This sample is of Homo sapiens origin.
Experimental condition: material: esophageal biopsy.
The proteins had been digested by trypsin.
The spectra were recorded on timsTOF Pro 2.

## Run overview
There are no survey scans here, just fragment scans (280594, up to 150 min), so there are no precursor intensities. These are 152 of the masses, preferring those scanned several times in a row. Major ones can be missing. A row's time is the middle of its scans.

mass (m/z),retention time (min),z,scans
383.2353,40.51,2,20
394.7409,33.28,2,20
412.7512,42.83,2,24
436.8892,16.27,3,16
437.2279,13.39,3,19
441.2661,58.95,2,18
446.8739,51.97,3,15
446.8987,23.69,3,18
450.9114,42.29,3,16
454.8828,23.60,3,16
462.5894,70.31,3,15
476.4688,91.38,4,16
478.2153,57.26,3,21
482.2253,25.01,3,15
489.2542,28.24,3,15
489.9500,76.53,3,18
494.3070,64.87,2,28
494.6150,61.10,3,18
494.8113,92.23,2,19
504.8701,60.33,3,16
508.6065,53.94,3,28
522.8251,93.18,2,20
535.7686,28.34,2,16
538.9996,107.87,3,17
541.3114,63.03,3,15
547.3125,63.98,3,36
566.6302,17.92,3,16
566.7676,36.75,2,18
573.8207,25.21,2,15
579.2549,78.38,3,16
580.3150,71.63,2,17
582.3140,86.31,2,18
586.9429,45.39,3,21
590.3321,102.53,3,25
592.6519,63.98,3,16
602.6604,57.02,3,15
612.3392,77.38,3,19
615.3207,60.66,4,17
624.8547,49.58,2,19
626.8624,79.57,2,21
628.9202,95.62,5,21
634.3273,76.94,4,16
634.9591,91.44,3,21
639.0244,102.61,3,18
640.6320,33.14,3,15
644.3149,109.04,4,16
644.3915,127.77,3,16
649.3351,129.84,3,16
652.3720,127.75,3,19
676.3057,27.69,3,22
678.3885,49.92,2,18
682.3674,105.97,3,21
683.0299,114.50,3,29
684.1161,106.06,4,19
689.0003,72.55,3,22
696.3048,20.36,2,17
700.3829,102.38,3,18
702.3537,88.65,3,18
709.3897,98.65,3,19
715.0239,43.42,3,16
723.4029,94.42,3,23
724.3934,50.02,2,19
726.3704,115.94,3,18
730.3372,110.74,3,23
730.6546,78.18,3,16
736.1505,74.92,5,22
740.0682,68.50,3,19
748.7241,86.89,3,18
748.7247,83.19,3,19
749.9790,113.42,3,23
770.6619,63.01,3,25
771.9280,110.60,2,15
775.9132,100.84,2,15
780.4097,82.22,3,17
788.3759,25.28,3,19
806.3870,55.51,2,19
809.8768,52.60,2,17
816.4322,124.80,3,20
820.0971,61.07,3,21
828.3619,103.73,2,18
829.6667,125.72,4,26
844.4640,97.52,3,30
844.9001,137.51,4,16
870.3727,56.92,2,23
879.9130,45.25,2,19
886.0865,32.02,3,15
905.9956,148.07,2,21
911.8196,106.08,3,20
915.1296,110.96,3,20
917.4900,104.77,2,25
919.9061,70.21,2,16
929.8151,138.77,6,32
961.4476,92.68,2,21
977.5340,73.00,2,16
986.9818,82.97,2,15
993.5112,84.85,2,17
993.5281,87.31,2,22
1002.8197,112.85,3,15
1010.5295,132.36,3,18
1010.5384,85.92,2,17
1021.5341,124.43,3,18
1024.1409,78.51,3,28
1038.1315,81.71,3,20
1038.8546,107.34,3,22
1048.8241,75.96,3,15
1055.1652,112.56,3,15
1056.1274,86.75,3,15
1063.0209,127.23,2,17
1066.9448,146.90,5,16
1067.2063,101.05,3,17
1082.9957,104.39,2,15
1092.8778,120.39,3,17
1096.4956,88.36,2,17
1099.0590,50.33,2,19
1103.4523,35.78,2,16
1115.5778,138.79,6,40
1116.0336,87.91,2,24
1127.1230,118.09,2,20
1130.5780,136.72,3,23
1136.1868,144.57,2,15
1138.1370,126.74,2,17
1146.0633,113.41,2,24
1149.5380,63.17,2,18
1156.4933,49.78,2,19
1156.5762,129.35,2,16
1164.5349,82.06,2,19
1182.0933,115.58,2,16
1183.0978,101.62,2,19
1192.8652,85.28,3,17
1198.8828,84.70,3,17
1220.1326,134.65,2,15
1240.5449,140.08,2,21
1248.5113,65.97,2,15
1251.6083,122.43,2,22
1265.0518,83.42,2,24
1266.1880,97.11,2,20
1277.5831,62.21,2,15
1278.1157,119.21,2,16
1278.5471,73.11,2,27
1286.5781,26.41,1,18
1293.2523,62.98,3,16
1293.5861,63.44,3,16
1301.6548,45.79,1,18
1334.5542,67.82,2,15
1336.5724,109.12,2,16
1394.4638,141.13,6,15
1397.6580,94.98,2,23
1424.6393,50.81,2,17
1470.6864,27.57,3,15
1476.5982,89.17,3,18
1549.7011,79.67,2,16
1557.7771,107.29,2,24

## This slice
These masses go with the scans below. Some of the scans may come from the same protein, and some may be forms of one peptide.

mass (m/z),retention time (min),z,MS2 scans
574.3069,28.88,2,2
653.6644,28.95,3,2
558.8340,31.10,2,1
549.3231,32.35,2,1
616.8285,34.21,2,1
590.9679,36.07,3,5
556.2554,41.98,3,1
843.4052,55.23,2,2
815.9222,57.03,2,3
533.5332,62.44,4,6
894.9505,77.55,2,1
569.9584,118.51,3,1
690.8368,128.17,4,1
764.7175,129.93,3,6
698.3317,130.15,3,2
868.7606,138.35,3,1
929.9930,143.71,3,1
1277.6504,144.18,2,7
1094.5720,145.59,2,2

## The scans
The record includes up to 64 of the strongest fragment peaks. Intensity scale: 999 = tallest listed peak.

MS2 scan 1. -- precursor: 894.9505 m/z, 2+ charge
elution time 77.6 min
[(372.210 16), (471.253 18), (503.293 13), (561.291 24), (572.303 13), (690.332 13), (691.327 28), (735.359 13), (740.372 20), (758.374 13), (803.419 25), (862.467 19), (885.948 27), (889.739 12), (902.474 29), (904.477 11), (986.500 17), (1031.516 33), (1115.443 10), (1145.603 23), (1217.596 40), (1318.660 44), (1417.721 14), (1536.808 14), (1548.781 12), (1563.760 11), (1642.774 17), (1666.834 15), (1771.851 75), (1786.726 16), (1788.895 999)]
Peaks accounted for: 471.253 b4+ | 561.291 y5+ | 572.303 b5+ | 690.332 y6+ | 740.372 b6-H2O+ | 758.374 b6+ | 803.419 y7+ | 885.948 precursor-H2O++ | 902.474 y8+ | 986.500 b8+ | 1031.516 y9+ | 1217.596 y10+ | 1318.660 y11+ | 1417.721 y12+ | 1642.774 b14+ | 1788.895 precursor+
Rank 1: NKEVTWEVLEGEVEK
Posterior probability: 0.99

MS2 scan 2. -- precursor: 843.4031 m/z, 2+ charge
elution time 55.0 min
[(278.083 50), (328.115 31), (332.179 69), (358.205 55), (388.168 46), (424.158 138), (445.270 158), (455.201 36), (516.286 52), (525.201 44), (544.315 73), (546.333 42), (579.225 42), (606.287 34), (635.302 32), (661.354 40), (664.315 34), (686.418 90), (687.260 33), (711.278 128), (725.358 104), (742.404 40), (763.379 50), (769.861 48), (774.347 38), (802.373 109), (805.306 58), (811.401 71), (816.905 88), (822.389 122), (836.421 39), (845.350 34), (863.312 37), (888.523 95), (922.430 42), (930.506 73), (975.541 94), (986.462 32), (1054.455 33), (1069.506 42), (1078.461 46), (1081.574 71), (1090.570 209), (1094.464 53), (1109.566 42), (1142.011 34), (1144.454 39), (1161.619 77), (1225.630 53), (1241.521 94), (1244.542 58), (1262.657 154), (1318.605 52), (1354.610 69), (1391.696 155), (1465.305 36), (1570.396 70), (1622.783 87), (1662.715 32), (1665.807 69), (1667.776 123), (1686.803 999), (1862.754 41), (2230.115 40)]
Peaks accounted for: 424.158 b3+ | 445.270 y4+ | 525.201 b4+ | 686.418 y7+ | 711.278 b6+ | 769.861 y15++ | 811.401 precursor-CH4SO++ | 888.523 y9+ | 975.541 y10+ | 1078.461 b11-CH4SO+ | 1090.570 y11+ | 1161.619 y12+ | 1241.521 b12+ | 1262.657 y13+ | 1354.610 b13+ | 1391.696 y14+
Rank 1: FM[Oxidation]ETADSTTAAVLQGK
Posterior probability: 0.99

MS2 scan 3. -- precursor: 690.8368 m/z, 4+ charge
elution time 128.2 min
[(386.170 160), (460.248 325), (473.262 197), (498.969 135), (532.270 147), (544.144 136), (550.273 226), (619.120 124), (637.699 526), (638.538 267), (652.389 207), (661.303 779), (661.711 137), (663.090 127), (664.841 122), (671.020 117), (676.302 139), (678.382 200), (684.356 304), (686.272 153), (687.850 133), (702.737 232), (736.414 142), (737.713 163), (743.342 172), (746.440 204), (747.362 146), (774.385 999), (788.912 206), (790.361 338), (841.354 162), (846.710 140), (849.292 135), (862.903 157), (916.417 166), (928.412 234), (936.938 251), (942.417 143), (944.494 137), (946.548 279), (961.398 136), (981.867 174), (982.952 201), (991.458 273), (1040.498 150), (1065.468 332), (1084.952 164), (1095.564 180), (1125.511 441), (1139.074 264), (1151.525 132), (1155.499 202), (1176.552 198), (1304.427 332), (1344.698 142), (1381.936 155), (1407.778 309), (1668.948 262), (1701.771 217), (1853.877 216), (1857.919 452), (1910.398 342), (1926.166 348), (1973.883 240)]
Peaks accounted for: 661.303 b5+ | 686.272 y6+ | 774.385 b6+ | 944.494 b8+ | 1040.498 y9+ | 1095.564 b19++ | 1139.074 b20++
Rank 1: RNDFQLIGIQDGYLSLLQDSGEVR with an aluminium ion in place of three protons (+23.958 Da); the site is not settled
Posterior probability: 0.40

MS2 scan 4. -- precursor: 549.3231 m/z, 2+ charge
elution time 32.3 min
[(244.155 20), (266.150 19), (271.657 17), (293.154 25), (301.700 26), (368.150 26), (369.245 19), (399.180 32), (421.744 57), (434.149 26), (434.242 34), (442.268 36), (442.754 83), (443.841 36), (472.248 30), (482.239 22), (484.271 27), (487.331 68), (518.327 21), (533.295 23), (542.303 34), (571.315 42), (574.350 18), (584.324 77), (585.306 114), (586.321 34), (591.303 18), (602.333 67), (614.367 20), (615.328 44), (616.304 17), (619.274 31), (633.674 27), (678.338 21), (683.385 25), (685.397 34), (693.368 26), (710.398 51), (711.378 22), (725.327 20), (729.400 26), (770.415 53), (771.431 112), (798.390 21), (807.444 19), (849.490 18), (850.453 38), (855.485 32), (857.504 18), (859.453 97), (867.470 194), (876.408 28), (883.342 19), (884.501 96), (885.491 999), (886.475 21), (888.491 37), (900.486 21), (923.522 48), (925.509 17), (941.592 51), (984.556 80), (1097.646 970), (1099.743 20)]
Peaks accounted for: 434.242 y8-H2O++ | 484.271 b5+ | 571.315 b6+ | 614.367 y5+ | 685.397 y6+ | 867.470 y8-H2O+ | 885.491 y8+ | 923.522 b9+ | 984.556 y9+
Rank 1: LVP[Oxidation]SASVRPR
Posterior probability: 0.35

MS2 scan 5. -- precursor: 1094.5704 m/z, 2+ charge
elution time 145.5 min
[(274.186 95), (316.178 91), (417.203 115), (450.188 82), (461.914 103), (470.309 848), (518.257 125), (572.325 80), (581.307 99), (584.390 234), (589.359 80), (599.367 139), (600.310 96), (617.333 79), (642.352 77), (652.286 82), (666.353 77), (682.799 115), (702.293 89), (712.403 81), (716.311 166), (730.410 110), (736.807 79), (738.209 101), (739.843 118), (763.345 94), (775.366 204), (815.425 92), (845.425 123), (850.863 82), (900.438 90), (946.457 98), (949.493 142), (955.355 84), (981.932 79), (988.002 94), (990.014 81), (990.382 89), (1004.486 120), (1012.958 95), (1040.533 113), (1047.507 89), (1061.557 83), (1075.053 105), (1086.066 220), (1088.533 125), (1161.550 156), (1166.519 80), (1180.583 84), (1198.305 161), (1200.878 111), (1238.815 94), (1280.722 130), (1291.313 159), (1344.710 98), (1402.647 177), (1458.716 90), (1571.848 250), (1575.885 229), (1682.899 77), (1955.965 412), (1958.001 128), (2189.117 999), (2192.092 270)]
Peaks accounted for: 274.186 y2+ | 470.309 y4+ | 518.257 b4+ | 617.333 b5+ | 712.403 b6-H2O+ | 730.410 b6+ | 845.425 b7+ | 1086.066 precursor-NH3++ | 1402.647 b12-NH3+ | 1458.716 y12+ | 1571.848 y13+
Rank 1: TLW[Oxidation]TVLDAIDQM[Oxidation]WLPVVR
Posterior probability: 0.30
Could also be: TLW[Oxidation]TVLDAIDQMW[Oxidation]LPVVR 0.05

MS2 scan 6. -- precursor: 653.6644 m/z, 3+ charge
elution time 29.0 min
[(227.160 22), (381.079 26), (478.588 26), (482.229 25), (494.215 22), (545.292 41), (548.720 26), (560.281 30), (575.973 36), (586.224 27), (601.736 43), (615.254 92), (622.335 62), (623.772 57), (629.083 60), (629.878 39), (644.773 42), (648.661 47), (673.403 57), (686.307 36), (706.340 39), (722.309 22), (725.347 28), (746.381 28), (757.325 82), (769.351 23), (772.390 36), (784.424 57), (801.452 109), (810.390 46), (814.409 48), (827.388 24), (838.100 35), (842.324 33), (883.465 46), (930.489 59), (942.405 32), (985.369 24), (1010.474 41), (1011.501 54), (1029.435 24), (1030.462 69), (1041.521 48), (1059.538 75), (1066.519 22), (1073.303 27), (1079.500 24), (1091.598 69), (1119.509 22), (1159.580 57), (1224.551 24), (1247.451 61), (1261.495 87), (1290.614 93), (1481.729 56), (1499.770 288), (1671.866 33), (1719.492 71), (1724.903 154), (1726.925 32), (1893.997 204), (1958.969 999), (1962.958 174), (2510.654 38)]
Peaks accounted for: 545.292 y4+ | 673.403 y5+ | 686.307 b6+ | 784.424 y6-NH3+ | 801.452 y6+ | 827.388 b14-H2O++ | 930.489 y7+ | 1011.501 b9-H2O+ | 1041.521 y8-H2O+ | 1059.538 y8+ | 1481.729 y12-H2O+ | 1499.770 y12+ | 1724.903 y14+ | 1958.969 precursor+
Rank 1: M[Oxidation]SPKPELTEEQKQEIR
Posterior probability: 0.90

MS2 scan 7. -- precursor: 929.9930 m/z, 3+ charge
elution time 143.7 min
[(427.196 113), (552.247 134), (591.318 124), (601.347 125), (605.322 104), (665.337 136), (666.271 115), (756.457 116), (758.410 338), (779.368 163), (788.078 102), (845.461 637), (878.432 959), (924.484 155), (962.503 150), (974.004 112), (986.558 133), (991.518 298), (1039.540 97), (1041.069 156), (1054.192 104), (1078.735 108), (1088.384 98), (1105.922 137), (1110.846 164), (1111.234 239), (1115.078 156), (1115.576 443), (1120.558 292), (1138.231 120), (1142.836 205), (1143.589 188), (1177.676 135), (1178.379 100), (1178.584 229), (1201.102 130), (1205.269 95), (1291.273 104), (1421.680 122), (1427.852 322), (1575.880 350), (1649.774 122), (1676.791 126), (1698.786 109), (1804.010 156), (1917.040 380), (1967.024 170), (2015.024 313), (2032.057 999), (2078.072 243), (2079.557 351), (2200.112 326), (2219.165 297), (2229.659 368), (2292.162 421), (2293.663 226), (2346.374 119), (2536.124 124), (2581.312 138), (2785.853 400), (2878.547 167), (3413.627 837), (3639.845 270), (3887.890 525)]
Peaks accounted for: none made
Rank 1: none found

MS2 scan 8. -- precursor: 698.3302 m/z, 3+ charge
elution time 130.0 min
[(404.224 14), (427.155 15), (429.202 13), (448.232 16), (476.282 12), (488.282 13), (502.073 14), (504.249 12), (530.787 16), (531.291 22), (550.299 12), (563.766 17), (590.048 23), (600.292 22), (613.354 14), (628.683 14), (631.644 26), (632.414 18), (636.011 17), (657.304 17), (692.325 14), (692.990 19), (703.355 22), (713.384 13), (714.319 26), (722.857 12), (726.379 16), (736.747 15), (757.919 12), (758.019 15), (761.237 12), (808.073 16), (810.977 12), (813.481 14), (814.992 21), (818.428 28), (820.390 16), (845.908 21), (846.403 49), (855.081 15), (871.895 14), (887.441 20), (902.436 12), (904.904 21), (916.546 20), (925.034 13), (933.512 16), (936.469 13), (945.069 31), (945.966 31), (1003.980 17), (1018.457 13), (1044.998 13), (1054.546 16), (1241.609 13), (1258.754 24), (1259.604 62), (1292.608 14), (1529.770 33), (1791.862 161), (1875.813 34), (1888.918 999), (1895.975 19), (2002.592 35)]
Peaks accounted for: 530.787 y8++ | 692.325 precursor-H2O+++ | 845.908 y14++ | 887.441 y15-H2O++ | 1791.862 y15+ | 1888.918 y16+
Rank 1: GFPTDATLDDIKEWLEDK
Posterior probability: 0.60

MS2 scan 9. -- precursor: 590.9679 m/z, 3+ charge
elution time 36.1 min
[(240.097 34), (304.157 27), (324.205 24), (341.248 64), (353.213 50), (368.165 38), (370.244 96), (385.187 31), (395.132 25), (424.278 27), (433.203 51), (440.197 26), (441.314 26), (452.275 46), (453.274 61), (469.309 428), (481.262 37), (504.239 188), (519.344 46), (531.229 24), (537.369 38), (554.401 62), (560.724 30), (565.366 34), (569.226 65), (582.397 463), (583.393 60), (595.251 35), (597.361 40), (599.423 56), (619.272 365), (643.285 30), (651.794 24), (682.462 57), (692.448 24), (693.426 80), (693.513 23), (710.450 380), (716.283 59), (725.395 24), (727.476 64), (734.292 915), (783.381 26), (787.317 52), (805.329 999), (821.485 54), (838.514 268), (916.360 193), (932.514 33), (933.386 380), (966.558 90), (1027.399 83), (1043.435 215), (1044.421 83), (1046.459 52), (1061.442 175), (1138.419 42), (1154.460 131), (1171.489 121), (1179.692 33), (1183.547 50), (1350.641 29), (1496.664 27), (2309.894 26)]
Peaks accounted for: 304.157 y2+ | 353.213 b3-NH3+ | 370.244 b3+ | 433.203 y3+ | 441.314 a4+ | 469.309 b4+ | 504.239 y4+ | 531.229 y9++ | 554.401 a5+ | 565.366 b5-NH3+ | 582.397 b5+ | 595.251 y10++ | 619.272 y5+ | 643.285 y11-NH3++ | 651.794 y11++ | 682.462 a6+ | 692.448 b6-H2O+ | 693.426 b6-NH3+ | 710.450 b6+ | 716.283 y6-H2O+ | 734.292 y6+ | 787.317 y7-H2O+ | 805.329 y7+ | 821.485 b7-NH3+ | 838.514 b7+ | 916.360 y8-NH3+ | 933.386 y8+ | 966.558 b8+ | 1043.435 y9-H2O+ | 1044.421 y9-NH3+ | 1061.442 y9+ | 1171.489 y10-H2O+
Rank 1: KIQVLQQQADDAEER
Posterior probability: 0.99

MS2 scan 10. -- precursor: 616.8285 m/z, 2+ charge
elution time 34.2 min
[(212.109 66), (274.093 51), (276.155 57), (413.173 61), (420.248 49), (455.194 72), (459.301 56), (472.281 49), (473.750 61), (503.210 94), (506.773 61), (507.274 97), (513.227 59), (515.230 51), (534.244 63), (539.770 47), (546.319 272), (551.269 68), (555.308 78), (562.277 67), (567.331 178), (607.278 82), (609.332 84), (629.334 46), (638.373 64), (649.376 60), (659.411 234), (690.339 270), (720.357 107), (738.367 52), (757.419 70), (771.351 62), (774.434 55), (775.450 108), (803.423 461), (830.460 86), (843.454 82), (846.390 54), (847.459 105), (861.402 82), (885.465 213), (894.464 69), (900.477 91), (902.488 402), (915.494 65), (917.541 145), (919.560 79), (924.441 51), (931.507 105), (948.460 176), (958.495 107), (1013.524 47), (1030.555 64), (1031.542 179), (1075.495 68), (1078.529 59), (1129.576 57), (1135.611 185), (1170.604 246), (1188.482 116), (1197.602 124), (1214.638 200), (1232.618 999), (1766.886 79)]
Peaks accounted for: 459.301 y4+ | 506.773 y9-H2O++ | 507.274 y9-NH3++ | 546.319 y5+ | 659.411 y6+ | 757.419 y7-NH3+ | 774.434 y7+ | 885.465 y8-NH3+ | 902.488 y8+ | 958.495 b9+ | 1013.524 y9-NH3+ | 1030.555 y9+
Rank 1: TTQQDLSALQK
Posterior probability: 0.99

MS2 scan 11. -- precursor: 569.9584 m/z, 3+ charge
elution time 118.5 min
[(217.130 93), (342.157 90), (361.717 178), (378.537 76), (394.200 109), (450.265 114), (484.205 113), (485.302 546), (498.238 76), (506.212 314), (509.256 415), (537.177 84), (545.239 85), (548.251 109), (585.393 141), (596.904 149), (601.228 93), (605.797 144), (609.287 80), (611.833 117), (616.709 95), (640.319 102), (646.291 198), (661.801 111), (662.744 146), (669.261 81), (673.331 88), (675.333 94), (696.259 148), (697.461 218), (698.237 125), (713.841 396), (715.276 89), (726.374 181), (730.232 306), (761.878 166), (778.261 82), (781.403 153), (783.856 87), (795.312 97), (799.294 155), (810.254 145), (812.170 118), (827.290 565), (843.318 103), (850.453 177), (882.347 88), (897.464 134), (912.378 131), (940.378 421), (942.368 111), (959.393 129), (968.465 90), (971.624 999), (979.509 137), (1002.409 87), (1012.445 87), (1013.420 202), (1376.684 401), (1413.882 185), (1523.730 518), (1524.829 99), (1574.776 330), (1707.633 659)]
Peaks accounted for: 485.302 y4+ | 640.319 y10++ | 697.461 y6+ | 713.841 y11++ | 850.453 y7+ | 979.509 y8+ | 1523.730 y12+
Rank 1: ALPFWNEEIVPQIK and an aluminium ion in place of three protons (+23.958 Da), position not fixed by the fragments
Posterior probability: 0.90

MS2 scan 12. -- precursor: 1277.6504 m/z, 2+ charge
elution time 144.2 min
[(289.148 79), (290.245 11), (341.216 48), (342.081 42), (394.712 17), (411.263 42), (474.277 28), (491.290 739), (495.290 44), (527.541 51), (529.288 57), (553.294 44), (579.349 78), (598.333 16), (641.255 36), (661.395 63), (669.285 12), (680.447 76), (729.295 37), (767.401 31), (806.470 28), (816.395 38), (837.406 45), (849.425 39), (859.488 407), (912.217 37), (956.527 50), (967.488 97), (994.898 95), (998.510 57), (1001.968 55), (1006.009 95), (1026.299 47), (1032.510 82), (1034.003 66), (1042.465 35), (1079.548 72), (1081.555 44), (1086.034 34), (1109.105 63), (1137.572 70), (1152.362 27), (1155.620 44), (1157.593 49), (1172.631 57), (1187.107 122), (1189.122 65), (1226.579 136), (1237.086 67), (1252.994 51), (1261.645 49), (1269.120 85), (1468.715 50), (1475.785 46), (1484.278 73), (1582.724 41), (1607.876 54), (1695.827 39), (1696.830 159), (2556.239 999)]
Peaks accounted for: 341.216 internal LNL | 491.290 y4+ | 579.349 internal PTGIPI | 661.395 y6+ | 859.488 y8+ | 1032.510 b19++ | 1079.548 b10+ | 1137.572 b21++ | 1187.107 b22++ | 1226.579 b11+ | 1468.715 b13+ | 1475.785 y13+ | 1582.724 b14+ | 1695.827 b15+
Rank 1: HLEGLSEEAIM[Oxidation]ELNLPTGIPIVY
Posterior probability: 0.90

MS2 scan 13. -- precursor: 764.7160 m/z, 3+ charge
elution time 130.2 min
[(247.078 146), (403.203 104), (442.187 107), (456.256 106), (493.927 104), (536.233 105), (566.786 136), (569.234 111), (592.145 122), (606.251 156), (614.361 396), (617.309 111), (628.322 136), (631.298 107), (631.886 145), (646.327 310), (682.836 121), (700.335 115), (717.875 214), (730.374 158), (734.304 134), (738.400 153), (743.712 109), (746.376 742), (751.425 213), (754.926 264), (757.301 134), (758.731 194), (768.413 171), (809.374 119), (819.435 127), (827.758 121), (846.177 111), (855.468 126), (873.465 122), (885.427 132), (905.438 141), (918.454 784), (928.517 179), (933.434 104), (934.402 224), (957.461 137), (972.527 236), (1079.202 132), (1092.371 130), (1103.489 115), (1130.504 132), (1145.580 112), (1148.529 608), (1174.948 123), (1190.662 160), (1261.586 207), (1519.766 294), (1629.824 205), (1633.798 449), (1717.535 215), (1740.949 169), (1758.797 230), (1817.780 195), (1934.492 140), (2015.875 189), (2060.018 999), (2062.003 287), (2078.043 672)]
Peaks accounted for: 403.203 b4+ | 758.731 precursor-H2O+++ | 1130.504 b11-H2O+ | 1148.529 b11+ | 1261.586 b12+ | 1519.766 y13-H2O+ | 1633.798 y14-NH3+
Rank 1: M[Oxidation]VGVPAALDM[Oxidation]MLTGRSIRADR
Posterior probability: 0.30
Could also be: M[Oxidation]VGVPAALDMM[Oxidation]LTGRSIRADR 0.25

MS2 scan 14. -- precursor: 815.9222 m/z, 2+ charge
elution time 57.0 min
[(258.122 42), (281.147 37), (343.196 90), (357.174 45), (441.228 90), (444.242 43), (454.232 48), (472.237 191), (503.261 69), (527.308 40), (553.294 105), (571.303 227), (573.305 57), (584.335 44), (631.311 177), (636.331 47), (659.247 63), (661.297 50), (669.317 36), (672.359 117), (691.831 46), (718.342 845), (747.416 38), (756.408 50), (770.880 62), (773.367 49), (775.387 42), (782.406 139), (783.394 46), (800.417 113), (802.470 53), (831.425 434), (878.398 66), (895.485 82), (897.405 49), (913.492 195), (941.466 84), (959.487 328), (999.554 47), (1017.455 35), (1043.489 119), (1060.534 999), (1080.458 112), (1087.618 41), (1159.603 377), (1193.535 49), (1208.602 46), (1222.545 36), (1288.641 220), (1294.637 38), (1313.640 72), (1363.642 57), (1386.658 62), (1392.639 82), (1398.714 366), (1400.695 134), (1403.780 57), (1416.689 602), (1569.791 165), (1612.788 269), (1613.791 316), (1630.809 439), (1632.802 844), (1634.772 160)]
Peaks accounted for: 343.196 b3+ | 357.174 internal QEV | 444.242 a4+ | 454.232 b4-H2O+ | 472.237 b4+ | 503.261 y4+ | 553.294 b5-H2O+ | 571.303 b5+ | 631.311 y5+ | 672.359 b6+ | 718.342 y6+ | 782.406 b7-H2O+ | 783.394 b7-NH3+ | 800.417 b7+ | 831.425 y7+ | 895.485 b8-H2O+ | 913.492 b8+ | 941.466 y8-H2O+ | 959.487 y8+ | 1043.489 y9-NH3+ | 1060.534 y9+ | 1159.603 y10+ | 1288.641 y11+ | 1416.689 y12+
Rank 1: TLQEVTQLSQEAQR
Posterior probability: 0.99

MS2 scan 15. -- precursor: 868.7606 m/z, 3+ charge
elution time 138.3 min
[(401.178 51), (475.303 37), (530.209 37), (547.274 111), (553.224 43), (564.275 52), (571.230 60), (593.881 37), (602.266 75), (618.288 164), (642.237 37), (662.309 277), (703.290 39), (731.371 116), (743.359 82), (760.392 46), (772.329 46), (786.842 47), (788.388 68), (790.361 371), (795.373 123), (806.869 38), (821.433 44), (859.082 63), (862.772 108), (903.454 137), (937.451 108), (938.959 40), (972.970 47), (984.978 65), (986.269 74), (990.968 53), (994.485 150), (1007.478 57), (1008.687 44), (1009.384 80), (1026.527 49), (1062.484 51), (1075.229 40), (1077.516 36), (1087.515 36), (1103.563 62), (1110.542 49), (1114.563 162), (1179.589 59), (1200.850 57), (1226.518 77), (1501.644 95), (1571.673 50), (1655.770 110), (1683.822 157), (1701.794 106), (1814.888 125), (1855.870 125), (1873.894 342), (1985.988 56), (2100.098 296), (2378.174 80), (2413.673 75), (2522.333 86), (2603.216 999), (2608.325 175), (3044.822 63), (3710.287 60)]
Peaks accounted for: 547.274 y5+ | 618.288 b5+ | 662.309 y6+ | 731.371 b6+ | 760.392 a7+ | 788.388 b7+ | 790.361 y7+ | 903.454 y8+ | 937.451 y17++ | 984.978 y18-H2O++ | 1103.563 y10+ | 1114.563 y20++ | 1179.589 y21-NH3++ | 1571.673 b14-NH3+ | 1683.822 b15-H2O+ | 1701.794 b15+ | 1814.888 b16+ | 1855.870 y17-H2O+ | 1873.894 y17+
Rank 1: NDFQLIGIQDGYLSLLQDSGEVR with an aluminium ion in place of three protons (+23.958 Da); the site is not settled
Posterior probability: 0.40

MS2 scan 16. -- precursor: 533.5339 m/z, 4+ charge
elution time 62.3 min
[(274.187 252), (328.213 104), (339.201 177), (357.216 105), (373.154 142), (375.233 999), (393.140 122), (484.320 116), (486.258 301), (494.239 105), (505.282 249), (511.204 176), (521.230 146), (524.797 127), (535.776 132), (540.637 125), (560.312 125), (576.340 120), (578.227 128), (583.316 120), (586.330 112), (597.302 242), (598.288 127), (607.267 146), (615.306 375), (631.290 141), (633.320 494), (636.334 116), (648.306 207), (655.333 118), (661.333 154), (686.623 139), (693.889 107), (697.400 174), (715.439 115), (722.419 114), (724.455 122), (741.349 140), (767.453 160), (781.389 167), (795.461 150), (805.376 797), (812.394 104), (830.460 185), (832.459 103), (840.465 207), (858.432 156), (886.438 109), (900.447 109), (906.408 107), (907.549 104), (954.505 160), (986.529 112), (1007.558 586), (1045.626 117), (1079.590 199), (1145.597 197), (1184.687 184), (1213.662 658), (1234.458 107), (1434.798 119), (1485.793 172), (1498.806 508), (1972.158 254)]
Peaks accounted for: 274.187 y2+ | 339.201 b3-NH3+ | 373.154 internal PM[Oxidation]Q | 375.233 y3+ | 486.258 y4-H2O+ | 524.797 b9-H2O++ | 597.302 y10++ | 615.306 y5-H2O+ | 633.320 y5+ | 805.376 y7+ | 900.447 y8-H2O+ | 1213.662 b10+ | 1498.806 b13+
Rank 1: NLKPIKPM[Oxidation]QFLGDEETVR
Posterior probability: 0.90

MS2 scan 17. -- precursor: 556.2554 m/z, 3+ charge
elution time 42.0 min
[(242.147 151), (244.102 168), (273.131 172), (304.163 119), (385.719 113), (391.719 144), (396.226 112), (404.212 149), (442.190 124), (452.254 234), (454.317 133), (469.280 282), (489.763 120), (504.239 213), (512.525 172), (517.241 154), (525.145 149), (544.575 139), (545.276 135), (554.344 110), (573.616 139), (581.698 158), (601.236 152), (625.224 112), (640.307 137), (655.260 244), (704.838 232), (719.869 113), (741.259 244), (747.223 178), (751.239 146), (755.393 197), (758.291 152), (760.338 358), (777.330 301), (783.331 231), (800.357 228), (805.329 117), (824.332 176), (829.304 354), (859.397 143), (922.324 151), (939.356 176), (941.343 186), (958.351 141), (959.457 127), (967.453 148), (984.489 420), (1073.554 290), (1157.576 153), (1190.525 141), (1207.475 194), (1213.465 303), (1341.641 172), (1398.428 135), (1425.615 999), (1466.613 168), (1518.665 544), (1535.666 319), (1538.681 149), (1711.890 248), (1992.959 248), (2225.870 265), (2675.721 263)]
Peaks accounted for: none made
Rank 1: no peptide assigned

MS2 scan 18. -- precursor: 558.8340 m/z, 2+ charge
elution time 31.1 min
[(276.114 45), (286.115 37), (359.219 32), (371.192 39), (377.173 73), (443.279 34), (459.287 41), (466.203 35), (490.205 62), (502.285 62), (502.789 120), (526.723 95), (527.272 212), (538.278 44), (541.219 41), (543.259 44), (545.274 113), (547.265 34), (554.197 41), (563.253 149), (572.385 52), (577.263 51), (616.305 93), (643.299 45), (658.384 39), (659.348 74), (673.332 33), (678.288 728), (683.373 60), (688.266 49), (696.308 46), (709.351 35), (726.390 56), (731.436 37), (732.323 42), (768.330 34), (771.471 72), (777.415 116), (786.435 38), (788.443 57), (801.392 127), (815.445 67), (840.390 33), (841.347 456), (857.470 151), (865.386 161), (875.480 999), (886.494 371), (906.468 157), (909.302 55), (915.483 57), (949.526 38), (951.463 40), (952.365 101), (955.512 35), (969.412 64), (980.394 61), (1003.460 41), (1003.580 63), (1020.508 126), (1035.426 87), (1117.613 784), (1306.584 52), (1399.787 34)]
Peaks accounted for: 371.192 internal ELQ | 459.287 y4+ | 502.285 y9++ | 527.272 b5-H2O+ | 572.385 y5+ | 658.384 b6+ | 786.435 b7+ | 788.443 y7+ | 857.470 b8+ | 875.480 y8+ | 1003.580 y9+
Rank 1: LKSSELQAIK
Posterior probability: 0.99

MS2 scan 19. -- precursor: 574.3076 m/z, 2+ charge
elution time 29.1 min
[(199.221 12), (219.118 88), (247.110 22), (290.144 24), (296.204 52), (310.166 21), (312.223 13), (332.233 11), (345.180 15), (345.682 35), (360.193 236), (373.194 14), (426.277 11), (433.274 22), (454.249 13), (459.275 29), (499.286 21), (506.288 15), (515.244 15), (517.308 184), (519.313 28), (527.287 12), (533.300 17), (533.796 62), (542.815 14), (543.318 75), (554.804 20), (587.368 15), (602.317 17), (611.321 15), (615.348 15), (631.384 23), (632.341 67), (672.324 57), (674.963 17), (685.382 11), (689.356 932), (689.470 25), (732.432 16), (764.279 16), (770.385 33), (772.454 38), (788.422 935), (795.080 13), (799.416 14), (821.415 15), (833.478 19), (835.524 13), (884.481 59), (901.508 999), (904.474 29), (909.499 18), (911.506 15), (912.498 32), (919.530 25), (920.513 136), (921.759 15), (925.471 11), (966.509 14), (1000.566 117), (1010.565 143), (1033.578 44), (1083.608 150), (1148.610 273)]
Peaks accounted for: 219.118 a2+ | 247.110 b2+ | 290.144 y2+ | 345.180 y6++ | 360.193 b3+ | 517.308 y4+ | 632.341 y5+ | 672.324 y6-NH3+ | 689.356 y6+ | 788.422 y7+ | 884.481 y8-NH3+ | 901.508 y8+ | 909.499 b9-CH4SO+ | 1000.566 y9+
Rank 1: M[Oxidation]VLVGDVKDR
Posterior probability: 0.99

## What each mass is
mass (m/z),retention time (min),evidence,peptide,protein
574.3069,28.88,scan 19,M[Oxidation]VLVGDVKDR,PRPS2 (or a close relative)
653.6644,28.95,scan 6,M[Oxidation]SPKPELTEEQKQEIR,CETN2
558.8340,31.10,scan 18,LKSSELQAIK,RALY
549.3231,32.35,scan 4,LVP[Oxidation]SASVRPR (only a guess),"AARS2, if the peptide is right"
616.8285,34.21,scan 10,TTQQDLSALQK,MACF1
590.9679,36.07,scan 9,KIQVLQQQADDAEER,TPM3 (or a close relative)
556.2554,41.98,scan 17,unknown,-
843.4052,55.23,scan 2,FM[Oxidation]ETADSTTAAVLQGK,MACF1
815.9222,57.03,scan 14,TLQEVTQLSQEAQR,HADHA
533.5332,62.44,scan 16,NLKPIKPM[Oxidation]QFLGDEETVR,PGAM1
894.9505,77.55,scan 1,NKEVTWEVLEGEVEK,SSB
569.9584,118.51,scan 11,ALPFWNEEIVPQIK with an aluminium ion in place of three protons (+23.958 Da) (unlocalised),PGAM1 (or a close relative)
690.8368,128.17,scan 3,"RNDFQLIGIQDGYLSLLQDSGEVR and an aluminium ion in place of three protons (+23.958 Da), position not fixed by the fragments (only a guess)","EIF5A, if the peptide is right"
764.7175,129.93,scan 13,M[Oxidation]VGVPAALDM[Oxidation]MLTGRSIRADR (only a guess),"HADHA, if the peptide is right"
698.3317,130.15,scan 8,GFPTDATLDDIKEWLEDK (uncertain),"SSB, if the peptide is right"
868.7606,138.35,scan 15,"NDFQLIGIQDGYLSLLQDSGEVR and an aluminium ion in place of three protons (+23.958 Da), position not fixed by the fragments (only a guess)","EIF5A, if the peptide is right"
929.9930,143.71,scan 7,unknown,-
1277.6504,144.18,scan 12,HLEGLSEEAIM[Oxidation]ELNLPTGIPIVY,PGAM1
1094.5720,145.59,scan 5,TLW[Oxidation]TVLDAIDQM[Oxidation]WLPVVR (only a guess),"PGAM1 (or a close relative), if the peptide is right"

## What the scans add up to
- Scans 2 and 10: 2 peptides of Microtubule-actin cross-linking factor 1, isoforms 1/2/3/4/5 (MACF1, Q9UPN3). These scans cover residues 3644-3654 and 4179-4194 of its 7388 residues.
- Scans 11, 12 and 16: 3 peptides of Phosphoglycerate mutase 1 (PGAM1, P18669). These scans cover residues 163-176, 196-218 and 223-240 of its 254 residues. 1 of the peptides could also come from a close relative. Scan 5 may belong here too.